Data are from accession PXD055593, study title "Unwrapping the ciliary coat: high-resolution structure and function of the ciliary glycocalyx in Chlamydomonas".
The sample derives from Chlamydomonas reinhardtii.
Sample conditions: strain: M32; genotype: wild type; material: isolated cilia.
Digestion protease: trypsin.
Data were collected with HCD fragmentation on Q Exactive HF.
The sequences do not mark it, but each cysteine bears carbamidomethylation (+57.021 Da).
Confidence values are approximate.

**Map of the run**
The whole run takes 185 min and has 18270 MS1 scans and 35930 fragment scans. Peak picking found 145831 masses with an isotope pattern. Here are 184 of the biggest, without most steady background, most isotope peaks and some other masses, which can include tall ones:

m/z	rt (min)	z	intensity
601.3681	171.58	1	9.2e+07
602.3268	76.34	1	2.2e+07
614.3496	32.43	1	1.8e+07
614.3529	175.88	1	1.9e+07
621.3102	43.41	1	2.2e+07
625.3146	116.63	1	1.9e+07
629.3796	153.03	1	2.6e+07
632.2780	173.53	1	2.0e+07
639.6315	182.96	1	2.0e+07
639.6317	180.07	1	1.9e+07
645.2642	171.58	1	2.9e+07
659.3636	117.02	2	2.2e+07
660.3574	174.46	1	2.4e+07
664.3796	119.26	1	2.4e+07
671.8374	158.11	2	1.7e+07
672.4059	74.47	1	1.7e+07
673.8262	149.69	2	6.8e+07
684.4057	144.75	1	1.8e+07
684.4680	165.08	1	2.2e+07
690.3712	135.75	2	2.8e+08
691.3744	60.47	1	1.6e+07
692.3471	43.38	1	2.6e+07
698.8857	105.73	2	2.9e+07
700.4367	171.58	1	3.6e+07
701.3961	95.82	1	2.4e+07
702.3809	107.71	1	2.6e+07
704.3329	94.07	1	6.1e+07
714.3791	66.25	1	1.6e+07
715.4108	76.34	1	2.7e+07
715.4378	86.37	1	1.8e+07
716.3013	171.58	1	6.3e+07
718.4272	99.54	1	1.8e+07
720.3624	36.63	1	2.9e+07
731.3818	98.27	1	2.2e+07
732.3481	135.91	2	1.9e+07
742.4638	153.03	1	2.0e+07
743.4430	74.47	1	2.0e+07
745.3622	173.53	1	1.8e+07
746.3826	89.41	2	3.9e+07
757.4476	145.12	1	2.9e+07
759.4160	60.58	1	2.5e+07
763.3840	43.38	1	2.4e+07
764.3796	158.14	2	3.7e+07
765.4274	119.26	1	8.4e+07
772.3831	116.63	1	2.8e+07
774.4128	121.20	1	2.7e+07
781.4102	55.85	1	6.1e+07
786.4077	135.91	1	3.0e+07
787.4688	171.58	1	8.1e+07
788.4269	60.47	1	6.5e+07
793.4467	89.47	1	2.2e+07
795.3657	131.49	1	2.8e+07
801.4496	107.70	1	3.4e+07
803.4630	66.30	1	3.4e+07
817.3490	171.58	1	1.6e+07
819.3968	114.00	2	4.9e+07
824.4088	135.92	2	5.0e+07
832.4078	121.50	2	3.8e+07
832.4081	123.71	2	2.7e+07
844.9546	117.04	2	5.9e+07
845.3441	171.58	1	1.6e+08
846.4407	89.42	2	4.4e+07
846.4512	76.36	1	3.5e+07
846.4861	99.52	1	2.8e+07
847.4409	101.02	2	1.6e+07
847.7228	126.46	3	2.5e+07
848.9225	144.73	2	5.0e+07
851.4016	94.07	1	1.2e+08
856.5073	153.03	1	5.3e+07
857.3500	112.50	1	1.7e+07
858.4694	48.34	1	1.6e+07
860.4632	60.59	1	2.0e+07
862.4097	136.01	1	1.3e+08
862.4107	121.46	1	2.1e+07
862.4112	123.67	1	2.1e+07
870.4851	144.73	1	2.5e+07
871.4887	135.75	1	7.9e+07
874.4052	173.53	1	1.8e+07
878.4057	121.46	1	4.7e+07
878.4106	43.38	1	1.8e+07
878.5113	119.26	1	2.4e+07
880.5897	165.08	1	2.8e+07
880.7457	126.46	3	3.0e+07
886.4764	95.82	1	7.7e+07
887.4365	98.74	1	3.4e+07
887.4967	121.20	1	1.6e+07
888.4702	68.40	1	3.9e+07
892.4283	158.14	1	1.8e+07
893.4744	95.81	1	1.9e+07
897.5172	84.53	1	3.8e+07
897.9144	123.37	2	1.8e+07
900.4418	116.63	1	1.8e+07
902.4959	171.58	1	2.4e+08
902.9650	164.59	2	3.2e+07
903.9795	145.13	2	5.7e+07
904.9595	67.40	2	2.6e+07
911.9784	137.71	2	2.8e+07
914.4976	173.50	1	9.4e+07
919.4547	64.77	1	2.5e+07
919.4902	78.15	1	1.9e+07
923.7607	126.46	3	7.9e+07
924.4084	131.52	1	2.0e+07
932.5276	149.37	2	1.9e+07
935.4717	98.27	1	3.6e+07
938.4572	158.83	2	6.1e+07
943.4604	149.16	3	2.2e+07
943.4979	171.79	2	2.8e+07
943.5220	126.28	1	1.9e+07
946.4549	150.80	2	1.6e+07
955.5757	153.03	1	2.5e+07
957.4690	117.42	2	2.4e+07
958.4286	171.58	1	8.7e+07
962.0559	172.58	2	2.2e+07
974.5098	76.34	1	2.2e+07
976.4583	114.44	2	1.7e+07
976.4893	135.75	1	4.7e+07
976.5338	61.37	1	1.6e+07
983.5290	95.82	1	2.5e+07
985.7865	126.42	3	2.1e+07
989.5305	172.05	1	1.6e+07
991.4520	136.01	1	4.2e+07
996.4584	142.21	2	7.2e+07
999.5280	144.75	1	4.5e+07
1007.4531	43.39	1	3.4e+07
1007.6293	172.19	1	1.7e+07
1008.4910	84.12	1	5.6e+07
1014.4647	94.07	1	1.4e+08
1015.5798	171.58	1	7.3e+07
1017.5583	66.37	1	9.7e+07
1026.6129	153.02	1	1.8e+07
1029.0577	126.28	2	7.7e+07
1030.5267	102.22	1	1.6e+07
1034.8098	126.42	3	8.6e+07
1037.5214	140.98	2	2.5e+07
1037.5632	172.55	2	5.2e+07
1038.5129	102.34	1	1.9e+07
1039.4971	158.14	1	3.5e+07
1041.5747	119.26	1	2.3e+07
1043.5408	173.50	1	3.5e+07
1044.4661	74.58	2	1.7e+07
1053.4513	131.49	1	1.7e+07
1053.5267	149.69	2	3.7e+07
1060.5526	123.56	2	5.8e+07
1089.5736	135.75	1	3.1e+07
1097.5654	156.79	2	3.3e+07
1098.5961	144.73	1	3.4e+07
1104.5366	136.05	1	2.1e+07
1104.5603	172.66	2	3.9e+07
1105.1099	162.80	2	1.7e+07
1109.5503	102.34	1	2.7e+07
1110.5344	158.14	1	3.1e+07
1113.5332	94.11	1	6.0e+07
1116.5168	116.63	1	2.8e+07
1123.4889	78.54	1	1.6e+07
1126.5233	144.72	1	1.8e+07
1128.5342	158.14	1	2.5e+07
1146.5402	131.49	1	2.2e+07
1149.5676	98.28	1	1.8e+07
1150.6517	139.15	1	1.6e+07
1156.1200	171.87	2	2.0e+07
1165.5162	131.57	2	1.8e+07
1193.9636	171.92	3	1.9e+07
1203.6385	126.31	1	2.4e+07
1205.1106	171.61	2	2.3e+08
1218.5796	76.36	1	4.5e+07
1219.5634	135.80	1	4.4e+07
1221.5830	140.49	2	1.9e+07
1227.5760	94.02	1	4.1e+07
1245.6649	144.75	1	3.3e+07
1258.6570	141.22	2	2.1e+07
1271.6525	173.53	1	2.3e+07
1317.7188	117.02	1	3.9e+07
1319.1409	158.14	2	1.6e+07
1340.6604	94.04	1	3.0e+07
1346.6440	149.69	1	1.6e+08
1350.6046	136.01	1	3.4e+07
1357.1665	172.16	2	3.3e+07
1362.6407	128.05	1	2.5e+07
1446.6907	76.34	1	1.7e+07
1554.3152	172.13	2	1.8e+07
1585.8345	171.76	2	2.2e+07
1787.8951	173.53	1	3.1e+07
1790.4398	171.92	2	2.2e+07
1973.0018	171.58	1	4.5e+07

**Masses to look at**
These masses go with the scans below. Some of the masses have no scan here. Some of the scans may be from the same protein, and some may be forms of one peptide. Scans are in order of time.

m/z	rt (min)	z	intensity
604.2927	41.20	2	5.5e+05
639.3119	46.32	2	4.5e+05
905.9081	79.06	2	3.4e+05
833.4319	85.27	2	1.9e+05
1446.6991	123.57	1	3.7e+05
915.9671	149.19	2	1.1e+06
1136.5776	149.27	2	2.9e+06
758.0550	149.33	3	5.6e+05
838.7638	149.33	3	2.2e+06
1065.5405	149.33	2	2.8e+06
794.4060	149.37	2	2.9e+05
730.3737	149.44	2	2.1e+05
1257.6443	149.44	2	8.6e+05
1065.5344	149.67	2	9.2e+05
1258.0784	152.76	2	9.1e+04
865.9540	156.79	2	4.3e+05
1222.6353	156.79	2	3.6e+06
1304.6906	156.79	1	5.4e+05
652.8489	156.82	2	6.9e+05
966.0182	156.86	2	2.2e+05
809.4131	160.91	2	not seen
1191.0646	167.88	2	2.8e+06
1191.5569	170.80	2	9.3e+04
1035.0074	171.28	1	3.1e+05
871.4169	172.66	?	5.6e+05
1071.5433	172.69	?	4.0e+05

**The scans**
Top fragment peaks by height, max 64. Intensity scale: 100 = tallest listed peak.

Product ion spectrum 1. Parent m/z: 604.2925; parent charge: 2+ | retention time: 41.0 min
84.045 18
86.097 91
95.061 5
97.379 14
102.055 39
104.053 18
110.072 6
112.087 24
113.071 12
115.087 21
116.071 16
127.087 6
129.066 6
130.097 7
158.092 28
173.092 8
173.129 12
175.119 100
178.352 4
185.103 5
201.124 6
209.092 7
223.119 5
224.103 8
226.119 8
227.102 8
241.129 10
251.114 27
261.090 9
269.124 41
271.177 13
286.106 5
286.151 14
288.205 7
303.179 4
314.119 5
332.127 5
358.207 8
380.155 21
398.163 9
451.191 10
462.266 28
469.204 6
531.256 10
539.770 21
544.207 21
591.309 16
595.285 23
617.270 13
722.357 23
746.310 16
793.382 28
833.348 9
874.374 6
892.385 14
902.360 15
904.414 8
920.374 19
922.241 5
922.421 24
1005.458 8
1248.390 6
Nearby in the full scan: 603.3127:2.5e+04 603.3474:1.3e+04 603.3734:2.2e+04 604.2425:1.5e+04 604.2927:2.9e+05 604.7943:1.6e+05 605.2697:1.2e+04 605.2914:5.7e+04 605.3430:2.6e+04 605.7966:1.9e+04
Marked peaks: {"175.119": "y1", "288.205": "y2", "462.266": "y4", "591.309": "y5", "722.357": "y6", "793.382": "y7", "922.421": "y8", "539.770": "y9++", "286.151": "b2", "617.270": "b5", "746.310": "b6", "833.348": "b7", "920.374": "b8", "158.092": "y1-NH3", "271.177": "y2-NH3", "358.207": "y3-NH3", "904.414": "y8-H2O", "531.256": "y9-NH3++", "269.124": "b2-NH3", "398.163": "b3-NH3", "469.204": "b4-NH3", "902.360": "b8-H2O", "102.055": "a1", "892.385": "a8", "595.285": "prec-H2O++", "173.129": "SI-CO internal", "201.124": "SI internal", "261.090": "ME internal", "314.119": "EAM-H2O internal", "332.127": "EAM internal", "84.045": "imm(E-H2O)", "86.097": "imm(L/I)", "104.053": "imm(M)", "112.087": "imm(R-NH3)"}
Best match: EREAMESSIR
Match probability: 99%
Protein: Tektin (CHLREDRAFT_24358, A8J8F6)

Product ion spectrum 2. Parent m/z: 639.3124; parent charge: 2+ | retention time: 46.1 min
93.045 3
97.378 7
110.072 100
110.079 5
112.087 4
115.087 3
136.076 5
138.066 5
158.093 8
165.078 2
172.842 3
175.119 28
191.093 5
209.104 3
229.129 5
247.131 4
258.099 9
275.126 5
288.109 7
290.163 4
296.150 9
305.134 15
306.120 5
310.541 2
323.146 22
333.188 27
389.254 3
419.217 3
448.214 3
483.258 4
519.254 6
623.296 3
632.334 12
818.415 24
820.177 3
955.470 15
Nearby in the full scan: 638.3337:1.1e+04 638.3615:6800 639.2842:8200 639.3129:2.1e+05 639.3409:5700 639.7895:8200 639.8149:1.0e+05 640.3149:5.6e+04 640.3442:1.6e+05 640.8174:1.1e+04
Marked peaks: {"175.119": "y1", "333.188": "y3", "448.214": "y4", "519.254": "y5", "632.334": "y6", "818.415": "y7", "955.470": "y8", "323.146": "b3", "229.129": "y2-NH3", "305.134": "b3-H2O", "306.120": "b3-NH3", "158.093": "a2", "209.104": "AH internal", "247.131": "HH-CO internal", "275.126": "HH internal", "110.072": "imm(H)", "112.087": "imm(R-NH3)"}
Best match: NAHHWLADSAR
Match probability: 99%
Protein: Tektin (CHLREDRAFT_24358, A8J8F6)

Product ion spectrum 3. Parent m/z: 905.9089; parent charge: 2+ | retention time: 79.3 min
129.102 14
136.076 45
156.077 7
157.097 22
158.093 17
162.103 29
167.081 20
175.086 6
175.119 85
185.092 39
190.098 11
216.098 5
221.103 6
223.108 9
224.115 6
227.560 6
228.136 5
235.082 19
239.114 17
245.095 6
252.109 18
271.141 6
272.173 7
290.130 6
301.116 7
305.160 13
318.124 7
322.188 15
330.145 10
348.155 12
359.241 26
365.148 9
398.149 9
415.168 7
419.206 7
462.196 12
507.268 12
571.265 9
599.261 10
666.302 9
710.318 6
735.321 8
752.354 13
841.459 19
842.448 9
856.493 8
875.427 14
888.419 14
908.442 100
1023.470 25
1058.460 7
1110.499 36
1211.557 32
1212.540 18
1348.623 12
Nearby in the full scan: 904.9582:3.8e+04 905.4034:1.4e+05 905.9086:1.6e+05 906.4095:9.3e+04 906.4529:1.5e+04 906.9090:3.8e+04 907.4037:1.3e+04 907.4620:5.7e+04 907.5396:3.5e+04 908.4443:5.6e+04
Marked peaks: {"175.119": "y1", "322.188": "y2", "507.268": "y4", "752.354": "y6", "908.442": "y8", "1023.470": "y9", "1110.499": "y10", "1211.557": "y11", "1348.623": "y12", "185.092": "b2", "348.155": "b3", "462.196": "b4", "599.261": "b5", "1058.460": "b10", "158.093": "y1-NH3", "305.160": "y2-NH3", "419.206": "y3-NH3", "735.321": "y6-NH3", "666.302": "y12-NH3++", "167.081": "b2-H2O", "330.145": "b3-H2O", "157.097": "a2", "571.265": "a5", "221.103": "HT-H2O internal", "224.115": "NH-CO internal", "239.114": "HT internal", "252.109": "NH internal", "271.141": "GVN internal", "365.148": "SYN internal", "136.076": "imm(Y)"}
Best match: PSYNHTSN(+0.98)GVNMANFR as its M+1 isotope
Match probability: 90%
Protein: Tektin (CHLREDRAFT_24358, A8J8F6)

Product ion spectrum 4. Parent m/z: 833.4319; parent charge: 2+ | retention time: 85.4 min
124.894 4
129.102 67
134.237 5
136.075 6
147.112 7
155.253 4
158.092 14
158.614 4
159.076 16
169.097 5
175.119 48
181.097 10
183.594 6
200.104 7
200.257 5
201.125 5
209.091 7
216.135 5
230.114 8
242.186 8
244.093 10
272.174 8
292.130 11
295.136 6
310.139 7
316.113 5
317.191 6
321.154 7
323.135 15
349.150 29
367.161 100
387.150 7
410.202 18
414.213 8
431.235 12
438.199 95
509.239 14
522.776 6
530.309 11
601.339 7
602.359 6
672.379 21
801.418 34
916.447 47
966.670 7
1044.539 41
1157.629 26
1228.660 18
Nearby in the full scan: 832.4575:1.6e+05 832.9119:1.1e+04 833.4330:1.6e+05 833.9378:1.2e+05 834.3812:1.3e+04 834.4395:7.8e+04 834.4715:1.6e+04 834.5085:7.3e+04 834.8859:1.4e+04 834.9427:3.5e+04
Marked peaks: {"175.119": "y1", "317.191": "y3", "431.235": "y4", "530.309": "y5", "601.339": "y6", "672.379": "y7", "801.418": "y8", "916.447": "y9", "1044.539": "y10", "522.776": "y10++", "1157.629": "y11", "1228.660": "y12", "209.091": "b2", "310.139": "b3", "367.161": "b4", "438.199": "b5", "509.239": "b6", "158.092": "y1-NH3", "414.213": "y4-NH3", "292.130": "b3-H2O", "349.150": "b4-H2O", "181.097": "a2", "410.202": "a5", "159.076": "TG internal", "200.104": "GAA internal", "230.114": "TGA internal", "242.186": "LK internal", "316.113": "DEA internal", "387.150": "DEAA internal"}
Best match: (-17.03)-QPTGAALKDEAAVNAAR
Match probability: 99%
Protein: Uncharacterized protein (CHLRE_02g108450v5, A8I3Q0)

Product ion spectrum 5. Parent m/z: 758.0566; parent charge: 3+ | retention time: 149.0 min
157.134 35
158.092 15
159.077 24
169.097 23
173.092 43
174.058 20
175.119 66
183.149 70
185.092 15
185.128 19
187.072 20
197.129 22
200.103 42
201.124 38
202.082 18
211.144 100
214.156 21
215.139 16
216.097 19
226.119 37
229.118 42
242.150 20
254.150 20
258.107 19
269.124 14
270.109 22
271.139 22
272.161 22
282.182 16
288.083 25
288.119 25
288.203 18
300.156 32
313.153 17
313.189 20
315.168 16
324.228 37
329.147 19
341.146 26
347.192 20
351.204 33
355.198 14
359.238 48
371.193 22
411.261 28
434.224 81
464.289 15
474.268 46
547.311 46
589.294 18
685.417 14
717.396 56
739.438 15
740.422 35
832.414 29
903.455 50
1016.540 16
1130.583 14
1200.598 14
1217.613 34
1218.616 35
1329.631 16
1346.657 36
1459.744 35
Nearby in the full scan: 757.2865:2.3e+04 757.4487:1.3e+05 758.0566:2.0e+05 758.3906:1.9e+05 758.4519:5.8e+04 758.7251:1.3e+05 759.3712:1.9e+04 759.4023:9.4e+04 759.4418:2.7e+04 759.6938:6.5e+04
Marked peaks: {"175.119": "y1", "288.203": "y2", "359.238": "y3", "474.268": "y4", "589.294": "y5", "717.396": "y6", "832.414": "y7", "903.455": "y8", "1016.540": "y9", "1130.583": "y10", "1217.613": "y11", "1346.657": "y12", "1459.744": "y13", "371.193": "b4", "158.092": "y1-NH3", "1200.598": "y11-NH3", "1329.631": "y12-NH3", "270.109": "DAT-H2O internal", "271.139": "AAQ internal", "288.119": "DAT internal", "300.156": "ALD internal", "313.189": "AQL internal", "315.168": "SNI internal", "1218.616": "y11 isotope"}
Best match: AALDATAAQLESNIADKDDALR
Match probability: 99%
Protein: Tektin (CHLREDRAFT_24358, A8J8F6)

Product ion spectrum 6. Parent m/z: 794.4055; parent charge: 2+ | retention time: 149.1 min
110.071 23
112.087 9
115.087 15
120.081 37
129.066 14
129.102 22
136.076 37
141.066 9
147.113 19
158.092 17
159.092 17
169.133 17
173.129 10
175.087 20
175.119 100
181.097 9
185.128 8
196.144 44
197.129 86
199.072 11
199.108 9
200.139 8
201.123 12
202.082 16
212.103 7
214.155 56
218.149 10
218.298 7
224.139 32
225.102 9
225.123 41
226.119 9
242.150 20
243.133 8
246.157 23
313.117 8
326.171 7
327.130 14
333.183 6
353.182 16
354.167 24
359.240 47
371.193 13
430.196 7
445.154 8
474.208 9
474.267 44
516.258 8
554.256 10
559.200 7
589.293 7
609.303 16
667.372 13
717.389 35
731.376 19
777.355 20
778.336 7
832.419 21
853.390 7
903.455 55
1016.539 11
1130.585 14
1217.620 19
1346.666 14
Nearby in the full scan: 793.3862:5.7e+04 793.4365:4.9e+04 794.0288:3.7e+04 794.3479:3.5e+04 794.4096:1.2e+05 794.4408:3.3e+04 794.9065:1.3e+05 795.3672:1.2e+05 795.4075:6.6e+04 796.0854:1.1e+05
Compared with scan 5, this peptide measures about 684.35 Da lighter. Recurring here: scan 5's y5, y6, y7, y8, y9, y10, y11 and y12.
Marked peaks: {"175.119": "y1", "359.240": "y3", "474.267": "y4", "589.293": "y5", "717.389": "y6", "832.419": "y7", "903.455": "y8", "1016.539": "y9", "1130.585": "y10", "1217.620": "y11", "1346.666": "y12", "242.150": "b2", "371.193": "b3", "158.092": "y1-NH3", "224.139": "b2-H2O", "225.123": "b2-NH3", "353.182": "b3-H2O", "354.167": "b3-NH3", "554.256": "b5-H2O", "214.155": "a2", "185.128": "IA internal", "202.082": "SN internal", "243.133": "LE internal", "430.196": "ADKD internal", "112.087": "imm(R-NH3)"}
Best match: QLESNIADKDDALR
Match probability: 99%
Protein: Tektin (CHLREDRAFT_24358, A8J8F6)

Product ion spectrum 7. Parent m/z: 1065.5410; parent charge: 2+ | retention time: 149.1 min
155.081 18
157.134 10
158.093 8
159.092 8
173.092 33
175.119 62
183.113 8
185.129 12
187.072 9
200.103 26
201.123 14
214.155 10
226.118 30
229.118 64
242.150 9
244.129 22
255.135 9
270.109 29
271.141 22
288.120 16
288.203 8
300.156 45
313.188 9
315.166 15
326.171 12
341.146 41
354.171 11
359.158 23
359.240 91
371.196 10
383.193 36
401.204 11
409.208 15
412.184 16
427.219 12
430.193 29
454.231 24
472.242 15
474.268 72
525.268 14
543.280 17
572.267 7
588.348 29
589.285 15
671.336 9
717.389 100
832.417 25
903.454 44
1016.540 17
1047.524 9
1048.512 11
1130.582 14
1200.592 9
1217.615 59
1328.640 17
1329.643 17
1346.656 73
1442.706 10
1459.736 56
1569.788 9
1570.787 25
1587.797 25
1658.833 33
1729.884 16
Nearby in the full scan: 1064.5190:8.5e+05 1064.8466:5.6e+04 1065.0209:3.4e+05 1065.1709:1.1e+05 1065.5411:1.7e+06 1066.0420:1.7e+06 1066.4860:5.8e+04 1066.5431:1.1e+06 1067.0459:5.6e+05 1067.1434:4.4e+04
Relative to scan 5, this peptide measures about 142.08 Da lighter. The two peak together, so the shorter may have broken off the longer in the ion source. Recurring here: scan 5's y6, y7, y8, y9, y10, y11, y12 and y13. Shifted by that mass: scan 5's b4 to 229.118 (b2 here).
Marked peaks: {"175.119": "y1", "288.203": "y2", "359.240": "y3", "474.268": "y4", "717.389": "y6", "832.417": "y7", "903.454": "y8", "1016.540": "y9", "1130.582": "y10", "1217.615": "y11", "1346.656": "y12", "1459.736": "y13", "1587.797": "y14", "1658.833": "y15", "1729.884": "y16", "229.118": "b2", "300.156": "b3", "401.204": "b4", "472.242": "b5", "543.280": "b6", "671.336": "b7", "158.093": "y1-NH3", "572.267": "y5-NH3", "1200.592": "y11-NH3", "1328.640": "y12-H2O", "1442.706": "y13-NH3", "1569.788": "y14-H2O", "383.193": "b4-H2O", "454.231": "b5-H2O", "525.268": "b6-H2O", "201.123": "a2", "155.081": "AT-H2O internal", "157.134": "IA-CO internal", "173.092": "AT internal", "185.129": "IA internal", "187.072": "DA internal", "200.103": "AQ internal", "214.155": "QL-CO internal", "242.150": "QL internal", "244.129": "DK internal", "270.109": "DAT-H2O internal", "271.141": "AAQ internal", "288.120": "DAT internal", "313.188": "AQL internal", "315.166": "SNI internal", "359.158": "DKD internal", "371.196": "QLE internal", "430.193": "ADKD internal", "1329.643": "y12-H2O isotope"}
Best match: LDATAAQLESNIADKDDALR
Match probability: 99%
Protein: Tektin (CHLREDRAFT_24358, A8J8F6)

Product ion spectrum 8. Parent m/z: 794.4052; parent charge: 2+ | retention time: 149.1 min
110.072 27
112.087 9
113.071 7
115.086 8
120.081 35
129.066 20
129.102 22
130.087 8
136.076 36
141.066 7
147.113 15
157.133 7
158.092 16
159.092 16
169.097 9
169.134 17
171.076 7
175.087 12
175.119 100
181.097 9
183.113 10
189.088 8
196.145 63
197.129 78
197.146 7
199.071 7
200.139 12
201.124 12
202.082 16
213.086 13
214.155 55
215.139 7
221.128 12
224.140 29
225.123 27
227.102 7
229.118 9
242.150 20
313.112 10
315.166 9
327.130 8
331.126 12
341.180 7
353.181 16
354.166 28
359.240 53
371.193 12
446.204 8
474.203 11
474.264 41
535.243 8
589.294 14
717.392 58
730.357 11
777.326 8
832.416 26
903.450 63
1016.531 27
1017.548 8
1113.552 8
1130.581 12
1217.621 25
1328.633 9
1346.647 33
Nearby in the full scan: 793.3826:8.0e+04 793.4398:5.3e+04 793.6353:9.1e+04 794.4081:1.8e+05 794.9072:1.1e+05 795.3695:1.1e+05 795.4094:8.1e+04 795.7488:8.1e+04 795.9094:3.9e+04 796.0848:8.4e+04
The same precursor as scan 6 and at about the same time. Shared peaks include that scan's y5, y6, y7, y8, y9, y10, y11 and y12.
Marked peaks: {"175.119": "y1", "359.240": "y3", "474.264": "y4", "589.294": "y5", "717.392": "y6", "832.416": "y7", "903.450": "y8", "1016.531": "y9", "1130.581": "y10", "1217.621": "y11", "1346.647": "y12", "242.150": "b2", "371.193": "b3", "158.092": "y1-NH3", "1113.552": "y10-NH3", "1328.633": "y12-H2O", "224.140": "b2-H2O", "225.123": "b2-NH3", "353.181": "b3-H2O", "354.166": "b3-NH3", "214.155": "a2", "202.082": "SN internal", "313.112": "ESN-H2O internal", "315.166": "SNI internal", "331.126": "ESN internal", "112.087": "imm(R-NH3)"}
Best match: QLESNIADKDDALR
Match probability: 99%
Protein: Tektin (CHLREDRAFT_24358, A8J8F6)

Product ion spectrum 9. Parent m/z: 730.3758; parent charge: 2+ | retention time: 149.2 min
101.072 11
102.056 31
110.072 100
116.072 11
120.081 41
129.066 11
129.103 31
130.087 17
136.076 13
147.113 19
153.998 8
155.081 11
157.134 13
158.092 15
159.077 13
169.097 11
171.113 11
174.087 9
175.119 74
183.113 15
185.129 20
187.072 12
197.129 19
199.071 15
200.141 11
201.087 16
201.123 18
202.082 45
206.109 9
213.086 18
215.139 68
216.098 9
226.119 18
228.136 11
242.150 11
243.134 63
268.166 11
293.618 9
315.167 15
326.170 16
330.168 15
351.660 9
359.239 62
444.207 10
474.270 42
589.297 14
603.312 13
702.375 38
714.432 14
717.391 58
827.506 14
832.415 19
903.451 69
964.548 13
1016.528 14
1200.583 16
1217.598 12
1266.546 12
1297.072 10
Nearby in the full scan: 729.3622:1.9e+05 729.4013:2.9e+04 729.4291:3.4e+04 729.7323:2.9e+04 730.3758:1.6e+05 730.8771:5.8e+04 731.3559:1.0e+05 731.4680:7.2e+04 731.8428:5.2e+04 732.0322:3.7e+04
Relative to scan 8, the neutral mass is about 128.06 Da lighter. Recurring here: scan 8's y3, y4, y5, y6, y7, y8, y9 and y11. Moved by the same mass: that scan's b3 to 243.134 (b2 here).
Marked peaks: {"175.119": "y1", "359.239": "y3", "474.270": "y4", "589.297": "y5", "717.391": "y6", "832.415": "y7", "903.451": "y8", "1016.528": "y9", "1217.598": "y11", "243.134": "b2", "330.168": "b3", "444.207": "b4", "158.092": "y1-NH3", "1200.583": "y11-NH3", "215.139": "a2", "157.134": "IA-CO internal", "159.077": "AD-CO internal", "174.087": "SN-CO internal", "185.129": "IA internal", "187.072": "AD internal", "200.141": "NI-CO internal", "202.082": "SN internal", "228.136": "NI internal", "315.167": "SNI internal", "102.056": "imm(E)"}
Best match: LESNIADKDDALR
Match probability: 99%
Protein: Tektin (CHLREDRAFT_24358, A8J8F6)

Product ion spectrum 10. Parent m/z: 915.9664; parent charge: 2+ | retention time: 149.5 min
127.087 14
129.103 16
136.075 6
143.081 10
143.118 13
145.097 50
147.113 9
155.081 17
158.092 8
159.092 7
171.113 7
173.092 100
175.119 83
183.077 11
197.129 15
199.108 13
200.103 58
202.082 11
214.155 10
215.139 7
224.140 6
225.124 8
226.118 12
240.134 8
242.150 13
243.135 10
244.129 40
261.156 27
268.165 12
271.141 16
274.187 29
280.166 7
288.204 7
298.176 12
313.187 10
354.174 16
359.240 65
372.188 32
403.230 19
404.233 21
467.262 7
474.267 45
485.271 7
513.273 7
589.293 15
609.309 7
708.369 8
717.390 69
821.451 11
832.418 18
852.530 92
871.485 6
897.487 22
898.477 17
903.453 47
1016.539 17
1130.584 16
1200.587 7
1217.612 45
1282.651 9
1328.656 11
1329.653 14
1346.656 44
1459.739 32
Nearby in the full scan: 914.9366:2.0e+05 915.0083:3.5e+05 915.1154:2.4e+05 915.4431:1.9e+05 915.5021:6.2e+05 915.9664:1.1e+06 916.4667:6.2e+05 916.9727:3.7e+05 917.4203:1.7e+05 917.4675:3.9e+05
Compared with scan 6, this peptide measures about 243.12 Da heavier. The peaks in common include scan 6's y5, y6, y7, y8, y9, y10, y11 and y12. Shifted by that mass: that scan's b2 to 485.271 (b5 here).
Marked peaks: {"175.119": "y1", "288.204": "y2", "359.240": "y3", "474.267": "y4", "589.293": "y5", "717.390": "y6", "832.418": "y7", "903.453": "y8", "1016.539": "y9", "1130.584": "y10", "1217.612": "y11", "609.309": "y11++", "1346.656": "y12", "1459.739": "y13", "173.092": "b2", "244.129": "b3", "372.188": "b4", "485.271": "b5", "158.092": "y1-NH3", "1200.587": "y11-NH3", "1328.656": "y12-H2O", "155.081": "b2-H2O", "226.118": "b3-H2O", "354.174": "b4-H2O", "467.262": "b5-H2O", "145.097": "a2", "143.081": "AA internal", "200.103": "AQ internal", "202.082": "SN internal", "214.155": "QL-CO internal", "215.139": "LE-CO internal", "225.124": "LE-H2O internal", "242.150": "QL internal", "243.135": "LE internal", "271.141": "AAQ internal", "313.187": "AQL internal", "1329.653": "y12-H2O isotope"}
Best match: TAAQLESNIADKDDALR
Match probability: 99%
Protein: Tektin (CHLREDRAFT_24358, A8J8F6)

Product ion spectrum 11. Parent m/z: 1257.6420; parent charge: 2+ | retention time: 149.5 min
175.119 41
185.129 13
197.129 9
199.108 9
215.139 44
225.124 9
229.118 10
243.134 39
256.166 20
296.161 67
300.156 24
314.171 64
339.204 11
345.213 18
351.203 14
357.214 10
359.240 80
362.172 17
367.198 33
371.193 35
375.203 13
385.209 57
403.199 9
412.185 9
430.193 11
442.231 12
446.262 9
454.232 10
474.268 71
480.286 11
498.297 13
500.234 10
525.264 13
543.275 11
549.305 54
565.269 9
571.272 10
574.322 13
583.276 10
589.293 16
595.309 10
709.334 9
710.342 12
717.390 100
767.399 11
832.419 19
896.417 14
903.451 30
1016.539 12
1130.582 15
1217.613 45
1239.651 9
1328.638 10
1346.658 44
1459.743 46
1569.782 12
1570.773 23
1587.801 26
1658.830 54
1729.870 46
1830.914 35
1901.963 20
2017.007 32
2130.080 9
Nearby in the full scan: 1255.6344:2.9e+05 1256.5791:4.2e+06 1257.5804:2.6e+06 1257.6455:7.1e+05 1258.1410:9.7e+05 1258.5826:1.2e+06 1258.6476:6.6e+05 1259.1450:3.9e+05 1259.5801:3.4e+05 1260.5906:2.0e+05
Relative to scan 5, this peptide measures about 242.12 Da heavier. Recurring here: that scan's y6, y7, y8, y9, y10, y11, y12 and y13.
Marked peaks: {"175.119": "y1", "359.240": "y3", "474.268": "y4", "589.293": "y5", "717.390": "y6", "832.419": "y7", "903.451": "y8", "1016.539": "y9", "1130.582": "y10", "1217.613": "y11", "1346.658": "y12", "1459.743": "y13", "1587.801": "y14", "1658.830": "y15", "1729.870": "y16", "1830.914": "y17", "1901.963": "y18", "2017.007": "y19", "2130.080": "y20", "243.134": "b2", "314.171": "b3", "385.209": "b4", "498.297": "b5", "1328.638": "y12-H2O", "1569.782": "y14-H2O", "1570.773": "y14-NH3", "225.124": "b2-H2O", "296.161": "b3-H2O", "367.198": "b4-H2O", "480.286": "b5-H2O", "595.309": "b6-H2O", "767.399": "b8-H2O", "215.139": "a2", "357.214": "a4", "185.129": "IA internal", "229.118": "LD internal", "256.166": "IAA internal", "300.156": "ALD internal", "371.193": "QLE internal", "430.193": "ADKD internal", "442.231": "AQLE internal"}
Best match: EIAALDATAAQLESNIADKDDALR
Match probability: 99%
Protein: Tektin (CHLREDRAFT_24358, A8J8F6)

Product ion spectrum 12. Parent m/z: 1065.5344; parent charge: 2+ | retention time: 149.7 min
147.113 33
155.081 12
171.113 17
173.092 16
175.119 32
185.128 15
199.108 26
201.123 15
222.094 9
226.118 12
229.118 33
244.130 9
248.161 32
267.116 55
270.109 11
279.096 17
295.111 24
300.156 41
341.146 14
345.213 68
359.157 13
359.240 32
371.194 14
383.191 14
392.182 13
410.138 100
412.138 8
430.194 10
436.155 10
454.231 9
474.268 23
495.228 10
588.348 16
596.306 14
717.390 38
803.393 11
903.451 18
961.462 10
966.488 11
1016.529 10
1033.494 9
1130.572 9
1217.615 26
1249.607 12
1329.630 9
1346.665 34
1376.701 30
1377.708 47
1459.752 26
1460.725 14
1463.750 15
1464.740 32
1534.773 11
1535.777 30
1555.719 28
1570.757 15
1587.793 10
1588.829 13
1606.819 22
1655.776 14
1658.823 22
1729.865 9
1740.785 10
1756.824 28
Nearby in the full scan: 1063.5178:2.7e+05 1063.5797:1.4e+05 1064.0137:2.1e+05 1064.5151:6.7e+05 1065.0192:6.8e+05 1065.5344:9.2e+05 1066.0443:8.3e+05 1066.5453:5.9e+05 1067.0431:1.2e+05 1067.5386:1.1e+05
Same precursor as scan 7. Shared peaks include that scan's y9, y10, y11, y12, y13, y14, y15 and y16.
Marked peaks: {"175.119": "y1", "359.240": "y3", "474.268": "y4", "717.390": "y6", "903.451": "y8", "1016.529": "y9", "1130.572": "y10", "1217.615": "y11", "1346.665": "y12", "1459.752": "y13", "1587.793": "y14", "1658.823": "y15", "1729.865": "y16", "229.118": "b2", "300.156": "b3", "1329.630": "y12-NH3", "1570.757": "y14-NH3", "383.191": "b4-H2O", "454.231": "b5-H2O", "201.123": "a2", "226.118": "ATA-H2O internal", "244.130": "ATA internal", "359.157": "DKD internal", "371.194": "QLE internal", "430.194": "ADKD internal"}
Best match: LDATAAQLESNIADKDDALR
Match probability: 99%
Protein: Tektin (CHLREDRAFT_24358, A8J8F6)

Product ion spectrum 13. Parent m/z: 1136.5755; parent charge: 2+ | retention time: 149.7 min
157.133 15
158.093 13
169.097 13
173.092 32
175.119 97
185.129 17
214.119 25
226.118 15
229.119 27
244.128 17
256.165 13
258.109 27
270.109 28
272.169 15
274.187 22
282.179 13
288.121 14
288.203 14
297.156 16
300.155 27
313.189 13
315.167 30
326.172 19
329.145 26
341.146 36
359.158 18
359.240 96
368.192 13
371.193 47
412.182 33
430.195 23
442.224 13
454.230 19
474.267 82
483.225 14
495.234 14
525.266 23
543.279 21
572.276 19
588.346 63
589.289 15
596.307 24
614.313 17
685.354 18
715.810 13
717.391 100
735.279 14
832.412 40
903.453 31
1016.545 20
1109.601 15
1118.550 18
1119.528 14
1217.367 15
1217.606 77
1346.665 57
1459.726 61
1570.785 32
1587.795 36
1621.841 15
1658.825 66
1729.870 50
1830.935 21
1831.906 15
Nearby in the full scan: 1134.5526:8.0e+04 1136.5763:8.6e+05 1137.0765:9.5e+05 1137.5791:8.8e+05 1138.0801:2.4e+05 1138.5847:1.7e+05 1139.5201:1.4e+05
Same neutral mass as scan 5, at another charge. The peaks in common include scan 5's y5, y6, y7, y8, y9, y11, y12 and y13.
Marked peaks: {"175.119": "y1", "288.203": "y2", "359.240": "y3", "474.267": "y4", "589.289": "y5", "717.391": "y6", "832.412": "y7", "903.453": "y8", "1016.545": "y9", "1217.606": "y11", "1346.665": "y12", "1459.726": "y13", "1587.795": "y14", "1658.825": "y15", "1729.870": "y16", "1830.935": "y17", "256.165": "b3", "371.193": "b4", "442.224": "b5", "543.279": "b6", "614.313": "b7", "685.354": "b8", "158.093": "y1-NH3", "572.276": "y5-NH3", "1570.785": "y14-NH3", "525.266": "b6-H2O", "596.307": "b7-H2O", "157.133": "AL-CO internal", "173.092": "AT internal", "185.129": "AL internal", "229.119": "LD internal", "244.128": "DK internal", "270.109": "DAT-H2O internal", "288.121": "DAT internal", "297.156": "SNI-H2O internal", "300.155": "ALD internal", "313.189": "AQL internal", "315.167": "SNI internal", "359.158": "DKD internal", "430.195": "ADKD internal"}
Best match: AALDATAAQLESNIADKDDALR
Match probability: 99%
Protein: Tektin (CHLREDRAFT_24358, A8J8F6)

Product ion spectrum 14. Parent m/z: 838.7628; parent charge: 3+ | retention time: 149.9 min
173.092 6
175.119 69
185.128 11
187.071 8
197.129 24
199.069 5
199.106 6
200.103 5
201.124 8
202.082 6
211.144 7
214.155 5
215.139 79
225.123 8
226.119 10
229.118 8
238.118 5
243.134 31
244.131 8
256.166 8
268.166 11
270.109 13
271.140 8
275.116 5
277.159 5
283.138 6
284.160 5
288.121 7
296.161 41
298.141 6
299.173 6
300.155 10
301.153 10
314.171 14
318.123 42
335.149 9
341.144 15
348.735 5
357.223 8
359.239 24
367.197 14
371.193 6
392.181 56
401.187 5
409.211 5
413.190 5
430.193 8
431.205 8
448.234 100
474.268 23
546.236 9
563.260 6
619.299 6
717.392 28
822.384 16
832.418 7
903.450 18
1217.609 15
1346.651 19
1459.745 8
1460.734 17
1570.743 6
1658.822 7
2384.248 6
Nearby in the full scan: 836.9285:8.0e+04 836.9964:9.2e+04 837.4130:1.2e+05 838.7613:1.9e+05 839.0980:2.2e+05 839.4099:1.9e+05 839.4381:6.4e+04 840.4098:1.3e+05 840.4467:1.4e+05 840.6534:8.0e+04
Same neutral mass as scan 11, in a different charge state and at about the same time. Recurring here: that scan's y4, y6, y7, y8, y11, y12, y13 and y15.
Marked peaks: {"175.119": "y1", "359.239": "y3", "474.268": "y4", "717.392": "y6", "832.418": "y7", "903.450": "y8", "1217.609": "y11", "1346.651": "y12", "1459.745": "y13", "1658.822": "y15", "243.134": "b2", "314.171": "b3", "1570.743": "y14-NH3", "225.123": "b2-H2O", "296.161": "b3-H2O", "367.197": "b4-H2O", "215.139": "a2", "173.092": "AT internal", "185.128": "IA internal", "187.071": "DA internal", "200.103": "AQ internal", "201.124": "LD-CO internal", "202.082": "SN internal", "229.118": "LD internal", "256.166": "IAA internal", "270.109": "DAT-H2O internal", "271.140": "AAQ internal", "288.121": "DAT internal", "299.173": "NIA internal", "300.155": "ALD internal", "371.193": "QLE internal", "430.193": "ADKD internal"}
Best match: EIAALDATAAQLESNIADKDDALR
Match probability: 99%
Protein: Tektin (CHLREDRAFT_24358, A8J8F6)

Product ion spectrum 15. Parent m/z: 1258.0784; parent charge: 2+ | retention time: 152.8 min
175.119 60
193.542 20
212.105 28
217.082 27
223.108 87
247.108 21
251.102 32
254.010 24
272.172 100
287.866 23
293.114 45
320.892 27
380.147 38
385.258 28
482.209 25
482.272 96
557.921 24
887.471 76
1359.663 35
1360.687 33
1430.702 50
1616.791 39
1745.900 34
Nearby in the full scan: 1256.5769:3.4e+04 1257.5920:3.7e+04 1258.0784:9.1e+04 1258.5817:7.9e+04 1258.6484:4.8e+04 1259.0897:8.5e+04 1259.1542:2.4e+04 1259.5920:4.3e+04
Marked peaks: {"175.119": "y1", "272.172": "y2", "385.258": "y3", "887.471": "y7", "1359.663": "y12", "1430.702": "y13", "1616.791": "y14", "251.102": "b2", "380.147": "b3", "223.108": "a2", "293.114": "YE internal"}
Best match: SYEYEVQWANTAADQTSWLPR
Match probability: 90%
Protein: Elongation factor 3 (CHLRE_04g222700v5, A8ISZ1)

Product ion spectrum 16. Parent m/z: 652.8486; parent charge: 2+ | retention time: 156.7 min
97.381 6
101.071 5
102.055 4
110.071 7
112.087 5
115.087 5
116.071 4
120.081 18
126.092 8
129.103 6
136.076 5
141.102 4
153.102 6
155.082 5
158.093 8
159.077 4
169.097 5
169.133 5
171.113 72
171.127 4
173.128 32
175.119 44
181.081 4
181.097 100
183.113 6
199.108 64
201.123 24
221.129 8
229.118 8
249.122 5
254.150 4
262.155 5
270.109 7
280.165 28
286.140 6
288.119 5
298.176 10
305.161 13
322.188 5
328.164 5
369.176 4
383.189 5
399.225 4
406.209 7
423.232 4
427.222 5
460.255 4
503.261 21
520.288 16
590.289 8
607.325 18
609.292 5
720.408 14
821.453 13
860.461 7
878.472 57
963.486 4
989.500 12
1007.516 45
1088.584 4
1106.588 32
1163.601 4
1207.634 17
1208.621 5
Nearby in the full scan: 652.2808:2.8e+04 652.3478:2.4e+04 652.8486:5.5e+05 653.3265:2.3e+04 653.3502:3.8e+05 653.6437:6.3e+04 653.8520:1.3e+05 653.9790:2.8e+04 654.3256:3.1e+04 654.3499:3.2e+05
Marked peaks: {"175.119": "y1", "322.188": "y2", "423.232": "y3", "520.288": "y4", "607.325": "y5", "720.408": "y6", "821.453": "y7", "878.472": "y8", "1007.516": "y9", "1106.588": "y10", "1207.634": "y11", "199.108": "b2", "298.176": "b3", "427.222": "b4", "158.093": "y1-NH3", "305.161": "y2-NH3", "406.209": "y3-NH3", "503.261": "y4-NH3", "590.289": "y5-NH3", "860.461": "y8-H2O", "989.500": "y9-H2O", "1088.584": "y10-H2O", "181.097": "b2-H2O", "280.165": "b3-H2O", "171.113": "a2", "399.225": "a4", "159.077": "GT internal", "173.128": "TV-CO internal", "183.113": "TV-H2O internal", "201.123": "TV internal", "221.129": "TF-CO internal", "229.118": "VE internal", "249.122": "TF internal", "270.109": "EGT-H2O internal", "286.140": "VEG internal", "288.119": "EGT internal", "102.055": "imm(E)", "112.087": "imm(R-NH3)", "120.081": "imm(F)"}
Best match: PTVEGTLSPTFR
Match probability: 99%
Protein: Tektin (CHLREDRAFT_24358, A8J8F6)

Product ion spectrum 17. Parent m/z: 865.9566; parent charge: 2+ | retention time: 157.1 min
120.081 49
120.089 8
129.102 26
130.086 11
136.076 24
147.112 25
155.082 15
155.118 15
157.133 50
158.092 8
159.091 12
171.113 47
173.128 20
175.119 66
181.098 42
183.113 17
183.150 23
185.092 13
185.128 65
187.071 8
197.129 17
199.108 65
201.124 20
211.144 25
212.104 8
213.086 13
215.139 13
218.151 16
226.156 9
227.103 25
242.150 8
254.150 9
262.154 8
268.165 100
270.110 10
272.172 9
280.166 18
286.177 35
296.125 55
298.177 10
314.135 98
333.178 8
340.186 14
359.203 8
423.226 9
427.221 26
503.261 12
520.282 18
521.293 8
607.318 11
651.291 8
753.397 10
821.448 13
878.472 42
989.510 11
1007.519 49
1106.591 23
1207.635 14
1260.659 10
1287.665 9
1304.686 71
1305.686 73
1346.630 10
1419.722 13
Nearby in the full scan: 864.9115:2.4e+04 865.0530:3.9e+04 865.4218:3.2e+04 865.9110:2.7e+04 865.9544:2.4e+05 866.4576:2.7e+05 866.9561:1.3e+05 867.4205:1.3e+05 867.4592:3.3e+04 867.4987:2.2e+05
Relative to scan 16, the neutral mass is about 426.22 Da heavier. Recurring here: that scan's y1, y4, y5, y7, y8, y9, y10 and y11.
Marked peaks: {"175.119": "y1", "520.282": "y4", "607.318": "y5", "821.448": "y7", "878.472": "y8", "1007.519": "y9", "1106.591": "y10", "1207.635": "y11", "1304.686": "y12", "1419.722": "y13", "211.144": "b2", "427.221": "b4", "158.092": "y1-NH3", "503.261": "y4-NH3", "989.510": "y9-H2O", "1287.665": "y12-NH3", "183.150": "a2", "280.166": "PTV-H2O internal", "296.125": "PTD-H2O internal", "298.177": "PTV internal", "314.135": "PTD internal", "120.081": "imm(F)", "1305.686": "y12 isotope"}
Best match: IPTDPTVEGTLSPTFR
Match probability: 99%
Protein: Tektin (CHLREDRAFT_24358, A8J8F6)

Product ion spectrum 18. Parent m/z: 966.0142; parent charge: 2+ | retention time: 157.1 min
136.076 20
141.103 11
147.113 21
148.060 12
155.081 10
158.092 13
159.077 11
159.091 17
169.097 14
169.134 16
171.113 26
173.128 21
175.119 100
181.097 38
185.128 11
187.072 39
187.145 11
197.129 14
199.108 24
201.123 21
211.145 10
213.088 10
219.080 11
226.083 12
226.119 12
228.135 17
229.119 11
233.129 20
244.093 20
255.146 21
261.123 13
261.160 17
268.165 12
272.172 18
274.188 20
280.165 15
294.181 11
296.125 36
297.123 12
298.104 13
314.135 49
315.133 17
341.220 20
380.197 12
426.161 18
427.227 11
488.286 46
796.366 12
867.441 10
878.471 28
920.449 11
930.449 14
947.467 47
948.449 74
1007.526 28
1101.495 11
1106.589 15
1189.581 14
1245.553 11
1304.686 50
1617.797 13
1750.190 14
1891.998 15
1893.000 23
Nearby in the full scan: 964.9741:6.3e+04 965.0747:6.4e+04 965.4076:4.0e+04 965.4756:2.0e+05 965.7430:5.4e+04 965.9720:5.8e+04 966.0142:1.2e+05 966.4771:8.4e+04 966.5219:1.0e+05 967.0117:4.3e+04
Against scan 17, this peptide measures about 200.12 Da heavier. Recurring here: scan 17's y1, y8, y9, y10 and y12.
Marked peaks: {"175.119": "y1", "878.471": "y8", "1007.526": "y9", "1106.589": "y10", "1304.686": "y12", "1617.797": "y15", "201.123": "b2", "158.092": "y1-NH3", "173.128": "a2", "296.125": "PTD-H2O internal", "314.135": "PTD internal"}
Best match: LSIPTDPTVEGTLSPTFR
Match probability: 90%
Protein: Tektin (CHLREDRAFT_24358, A8J8F6)

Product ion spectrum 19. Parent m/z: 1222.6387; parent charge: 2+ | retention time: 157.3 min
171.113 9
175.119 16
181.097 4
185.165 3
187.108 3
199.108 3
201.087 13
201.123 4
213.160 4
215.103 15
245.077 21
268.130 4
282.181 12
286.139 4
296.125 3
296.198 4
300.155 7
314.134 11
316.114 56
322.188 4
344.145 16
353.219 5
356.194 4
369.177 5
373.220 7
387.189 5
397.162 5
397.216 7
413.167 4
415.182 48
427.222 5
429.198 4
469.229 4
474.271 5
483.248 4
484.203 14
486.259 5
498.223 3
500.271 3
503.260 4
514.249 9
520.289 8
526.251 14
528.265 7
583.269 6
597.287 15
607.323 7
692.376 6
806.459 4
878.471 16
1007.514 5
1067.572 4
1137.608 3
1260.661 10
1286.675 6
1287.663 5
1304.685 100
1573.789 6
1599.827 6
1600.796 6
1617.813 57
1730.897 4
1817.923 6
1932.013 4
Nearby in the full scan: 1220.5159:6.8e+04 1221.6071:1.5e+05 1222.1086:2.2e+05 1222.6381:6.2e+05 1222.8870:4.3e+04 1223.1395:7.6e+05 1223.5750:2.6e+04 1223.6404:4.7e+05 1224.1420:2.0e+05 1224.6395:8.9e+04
Against scan 18, this peptide measures about 513.25 Da heavier. The peaks in common include that scan's y1, y8, y9, y12 and y15.
Marked peaks: {"175.119": "y1", "322.188": "y2", "520.289": "y4", "607.323": "y5", "878.471": "y8", "1007.514": "y9", "1304.685": "y12", "1617.813": "y15", "1730.897": "y16", "1817.923": "y17", "215.103": "b2", "344.145": "b3", "415.182": "b4", "514.249": "b5", "503.260": "y4-NH3", "1286.675": "y12-H2O", "1287.663": "y12-NH3", "1600.796": "y15-NH3", "187.108": "a2", "387.189": "a4", "486.259": "a5", "171.113": "AV internal", "181.097": "PT-H2O internal", "185.165": "VL-CO internal", "199.108": "PT internal", "201.087": "EA internal", "201.123": "LS internal", "213.160": "VL internal", "245.077": "DE internal", "268.130": "VEG-H2O internal", "286.139": "VEG internal", "296.125": "PTD-H2O internal", "300.155": "EAV internal", "314.134": "PTD internal", "316.114": "DEA internal", "427.222": "IPTD internal"}
Best match: VDEAVLSIPTDPTVEGTLSPTFR
Match probability: 99%
Protein: Tektin (CHLREDRAFT_24358, A8J8F6)

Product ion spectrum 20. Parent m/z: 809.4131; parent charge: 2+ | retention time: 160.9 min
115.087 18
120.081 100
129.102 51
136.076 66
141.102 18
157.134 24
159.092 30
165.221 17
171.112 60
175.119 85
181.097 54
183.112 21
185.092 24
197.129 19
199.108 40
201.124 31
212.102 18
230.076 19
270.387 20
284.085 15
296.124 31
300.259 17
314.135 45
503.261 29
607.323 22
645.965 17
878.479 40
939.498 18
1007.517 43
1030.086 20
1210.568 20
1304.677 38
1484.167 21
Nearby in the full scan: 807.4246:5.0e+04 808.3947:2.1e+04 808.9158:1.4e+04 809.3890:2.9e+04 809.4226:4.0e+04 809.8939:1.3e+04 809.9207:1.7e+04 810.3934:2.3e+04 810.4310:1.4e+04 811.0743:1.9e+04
Against scan 17, the neutral mass is about 113.09 Da lighter. The peaks in common include scan 17's y1, y5, y8, y9 and y12. Shifted by that mass: scan 17's b4 to 314.135 (b3 here).
Marked peaks: {"175.119": "y1", "607.323": "y5", "878.479": "y8", "1007.517": "y9", "1304.677": "y12", "199.108": "b2", "314.135": "b3", "503.261": "y4-NH3", "181.097": "b2-H2O", "296.124": "b3-H2O", "171.112": "a2", "183.112": "TV-H2O internal", "185.092": "SP internal", "201.124": "TV internal", "120.081": "imm(F)"}
Best match: PTDPTVEGTLSPTFR
Match probability: 90%
Protein: Tektin (CHLREDRAFT_24358, A8J8F6)

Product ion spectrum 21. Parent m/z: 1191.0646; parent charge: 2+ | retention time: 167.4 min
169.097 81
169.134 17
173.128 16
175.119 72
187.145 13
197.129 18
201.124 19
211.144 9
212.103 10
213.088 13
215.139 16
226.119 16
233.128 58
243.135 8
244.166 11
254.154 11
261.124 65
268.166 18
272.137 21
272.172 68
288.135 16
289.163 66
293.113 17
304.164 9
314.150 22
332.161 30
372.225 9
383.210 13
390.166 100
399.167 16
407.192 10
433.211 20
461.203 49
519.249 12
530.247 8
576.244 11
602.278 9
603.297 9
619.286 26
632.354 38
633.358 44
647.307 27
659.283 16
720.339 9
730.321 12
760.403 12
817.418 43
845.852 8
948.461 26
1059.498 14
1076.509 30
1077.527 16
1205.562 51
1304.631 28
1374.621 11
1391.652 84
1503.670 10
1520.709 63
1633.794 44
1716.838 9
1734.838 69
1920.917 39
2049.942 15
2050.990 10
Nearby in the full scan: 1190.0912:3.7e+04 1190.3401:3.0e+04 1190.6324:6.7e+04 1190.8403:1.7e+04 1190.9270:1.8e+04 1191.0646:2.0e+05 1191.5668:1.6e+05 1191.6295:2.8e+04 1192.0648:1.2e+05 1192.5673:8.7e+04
Marked peaks: {"175.119": "y1", "289.163": "y2", "519.249": "y4", "647.307": "y6", "760.403": "y7", "817.418": "y8", "948.461": "y9", "1076.509": "y10", "1205.562": "y11", "1304.631": "y12", "1391.652": "y13", "1520.709": "y14", "1633.794": "y15", "1920.917": "y17", "2049.942": "y18", "169.097": "b2", "332.161": "b3", "461.203": "b4", "1734.838": "b15", "272.137": "y2-NH3", "530.247": "y10-NH3++", "1374.621": "y13-NH3", "1503.670": "y14-NH3", "1716.838": "y16-H2O", "314.150": "b3-H2O", "730.321": "b6-H2O", "1059.498": "b9-H2O", "304.164": "a3", "433.211": "a4", "187.145": "TL-CO internal", "197.129": "TL-H2O internal", "215.139": "TL internal", "233.128": "PY-CO internal", "243.135": "LE internal", "261.124": "PY internal", "288.135": "WT internal", "293.113": "YE internal", "390.166": "PYE internal", "576.244": "PYEW internal"}
Best match: APYEWTLESVEQMGLGATENR
Match probability: 99%
Protein: Tektin (CHLREDRAFT_24358, A8J8F6)

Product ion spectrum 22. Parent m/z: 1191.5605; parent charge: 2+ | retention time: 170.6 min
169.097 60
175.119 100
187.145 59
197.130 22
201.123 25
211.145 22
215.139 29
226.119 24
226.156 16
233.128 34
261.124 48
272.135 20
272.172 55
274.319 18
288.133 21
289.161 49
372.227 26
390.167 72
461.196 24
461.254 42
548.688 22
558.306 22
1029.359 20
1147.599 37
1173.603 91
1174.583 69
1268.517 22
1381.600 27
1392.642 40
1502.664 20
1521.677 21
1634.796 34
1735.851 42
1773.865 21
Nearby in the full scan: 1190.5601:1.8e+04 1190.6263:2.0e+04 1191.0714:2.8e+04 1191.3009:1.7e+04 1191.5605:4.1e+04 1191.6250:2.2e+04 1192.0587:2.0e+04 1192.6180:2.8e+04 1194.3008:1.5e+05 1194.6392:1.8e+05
Relative to scan 21, this peptide measures about 0.99 Da heavier. The peaks in common include scan 21's b2, b4, y1 and y2. Moved by the same mass: scan 21's y13 to 1392.642, y14 to 1521.677, y15 to 1634.796.
Marked peaks: {"175.119": "y1", "289.161": "y2", "1392.642": "y13", "1521.677": "y14", "1634.796": "y15", "169.097": "b2", "461.196": "b4", "272.135": "y2-NH3", "390.167": "PYE internal"}
Best match: APYEWTLESVEQ(+0.98)MGLGATENR
Match probability: 55%
Other candidates: APYEWTLESVEQMGLGATEN(+0.98)R (confidence 10%)
The site of the modification is ambiguous.
Protein: Tektin (CHLREDRAFT_24358, A8J8F6), if the peptide is right

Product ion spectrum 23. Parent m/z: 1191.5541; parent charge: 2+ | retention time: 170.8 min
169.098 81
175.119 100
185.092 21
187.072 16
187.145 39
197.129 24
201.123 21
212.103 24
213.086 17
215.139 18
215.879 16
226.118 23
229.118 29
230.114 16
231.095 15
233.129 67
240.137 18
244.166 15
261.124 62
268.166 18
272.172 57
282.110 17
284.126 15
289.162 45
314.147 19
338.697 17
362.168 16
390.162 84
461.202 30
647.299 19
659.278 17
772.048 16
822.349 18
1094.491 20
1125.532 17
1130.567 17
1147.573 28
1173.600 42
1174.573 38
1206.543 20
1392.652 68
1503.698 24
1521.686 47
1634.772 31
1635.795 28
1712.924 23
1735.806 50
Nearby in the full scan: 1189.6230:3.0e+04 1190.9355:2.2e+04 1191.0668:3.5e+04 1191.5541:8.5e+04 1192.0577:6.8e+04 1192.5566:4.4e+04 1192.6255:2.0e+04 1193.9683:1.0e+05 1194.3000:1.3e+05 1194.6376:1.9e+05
Compared with scan 21, the neutral mass is about 0.98 Da heavier. Shared peaks include that scan's b2, b4, y1 and y2. Moved by the same mass: scan 21's b15 to 1735.806, y11 to 1206.543, y13 to 1392.652, y14 to 1521.686, y15 to 1634.772.
Marked peaks: {"175.119": "y1", "289.162": "y2", "1206.543": "y11", "1392.652": "y13", "1521.686": "y14", "1634.772": "y15", "169.098": "b2", "461.202": "b4", "1735.806": "b15", "314.147": "b3-H2O", "212.103": "GAT-H2O internal", "230.114": "GAT internal"}
Best match: APYEWTLESVEQ(+0.98)MGLGATENR
Match probability: 65%
Other candidates: APYEWTLESVEQMGLGATEN(+0.98)R (confidence 10%)
The site of the modification is ambiguous.
Protein: Tektin (CHLREDRAFT_24358, A8J8F6), if the peptide is right

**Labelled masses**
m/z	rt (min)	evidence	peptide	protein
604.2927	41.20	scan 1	EREAMESSIR	CHLREDRAFT_24358
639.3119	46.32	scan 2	NAHHWLADSAR	CHLREDRAFT_24358
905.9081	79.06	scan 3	PSYNHTSN(+0.98)GVNMANFR as its M+1 isotope	CHLREDRAFT_24358
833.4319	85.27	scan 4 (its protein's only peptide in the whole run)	(-17.03)-QPTGAALKDEAAVNAAR	Uncharacterized protein (A8I3Q0) (rests on one peptide)
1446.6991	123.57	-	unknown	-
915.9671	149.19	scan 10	TAAQLESNIADKDDALR	CHLREDRAFT_24358
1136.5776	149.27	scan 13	AALDATAAQLESNIADKDDALR	CHLREDRAFT_24358
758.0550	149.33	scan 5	AALDATAAQLESNIADKDDALR	CHLREDRAFT_24358
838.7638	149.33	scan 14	EIAALDATAAQLESNIADKDDALR	CHLREDRAFT_24358
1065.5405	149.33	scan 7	LDATAAQLESNIADKDDALR	CHLREDRAFT_24358
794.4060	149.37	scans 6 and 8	QLESNIADKDDALR	CHLREDRAFT_24358
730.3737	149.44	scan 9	LESNIADKDDALR	CHLREDRAFT_24358
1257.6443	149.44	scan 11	EIAALDATAAQLESNIADKDDALR	CHLREDRAFT_24358
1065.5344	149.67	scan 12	LDATAAQLESNIADKDDALR	CHLREDRAFT_24358
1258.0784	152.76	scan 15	SYEYEVQWANTAADQTSWLPR	Elongation factor 3 (A8ISZ1)
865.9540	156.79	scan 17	IPTDPTVEGTLSPTFR	CHLREDRAFT_24358
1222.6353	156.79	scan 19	VDEAVLSIPTDPTVEGTLSPTFR	CHLREDRAFT_24358
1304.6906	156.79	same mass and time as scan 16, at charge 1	PTVEGTLSPTFR	CHLREDRAFT_24358
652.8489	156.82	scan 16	PTVEGTLSPTFR	CHLREDRAFT_24358
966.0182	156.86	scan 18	LSIPTDPTVEGTLSPTFR	CHLREDRAFT_24358
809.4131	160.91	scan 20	PTDPTVEGTLSPTFR	CHLREDRAFT_24358
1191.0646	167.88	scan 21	APYEWTLESVEQMGLGATENR	CHLREDRAFT_24358
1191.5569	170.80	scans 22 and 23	APYEWTLESVEQ(+0.98)MGLGATENR (uncertain)	CHLREDRAFT_24358, if the peptide is right
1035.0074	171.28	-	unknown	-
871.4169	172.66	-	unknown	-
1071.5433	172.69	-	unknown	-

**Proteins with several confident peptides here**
- Scans 1, 2, 3, 5, 6, 7, 8, 9, 10, 11, 12, 13, 14, 16, 17, 18, 19, 20 and 21: 15 peptides of Tektin (CHLREDRAFT_24358, A8J8F6). These scans cover residues 2-17, 32-52, 204-226, 250-260, 384-407 and 461-470 of its 482 residues. Scans 22 and 23 may belong here too.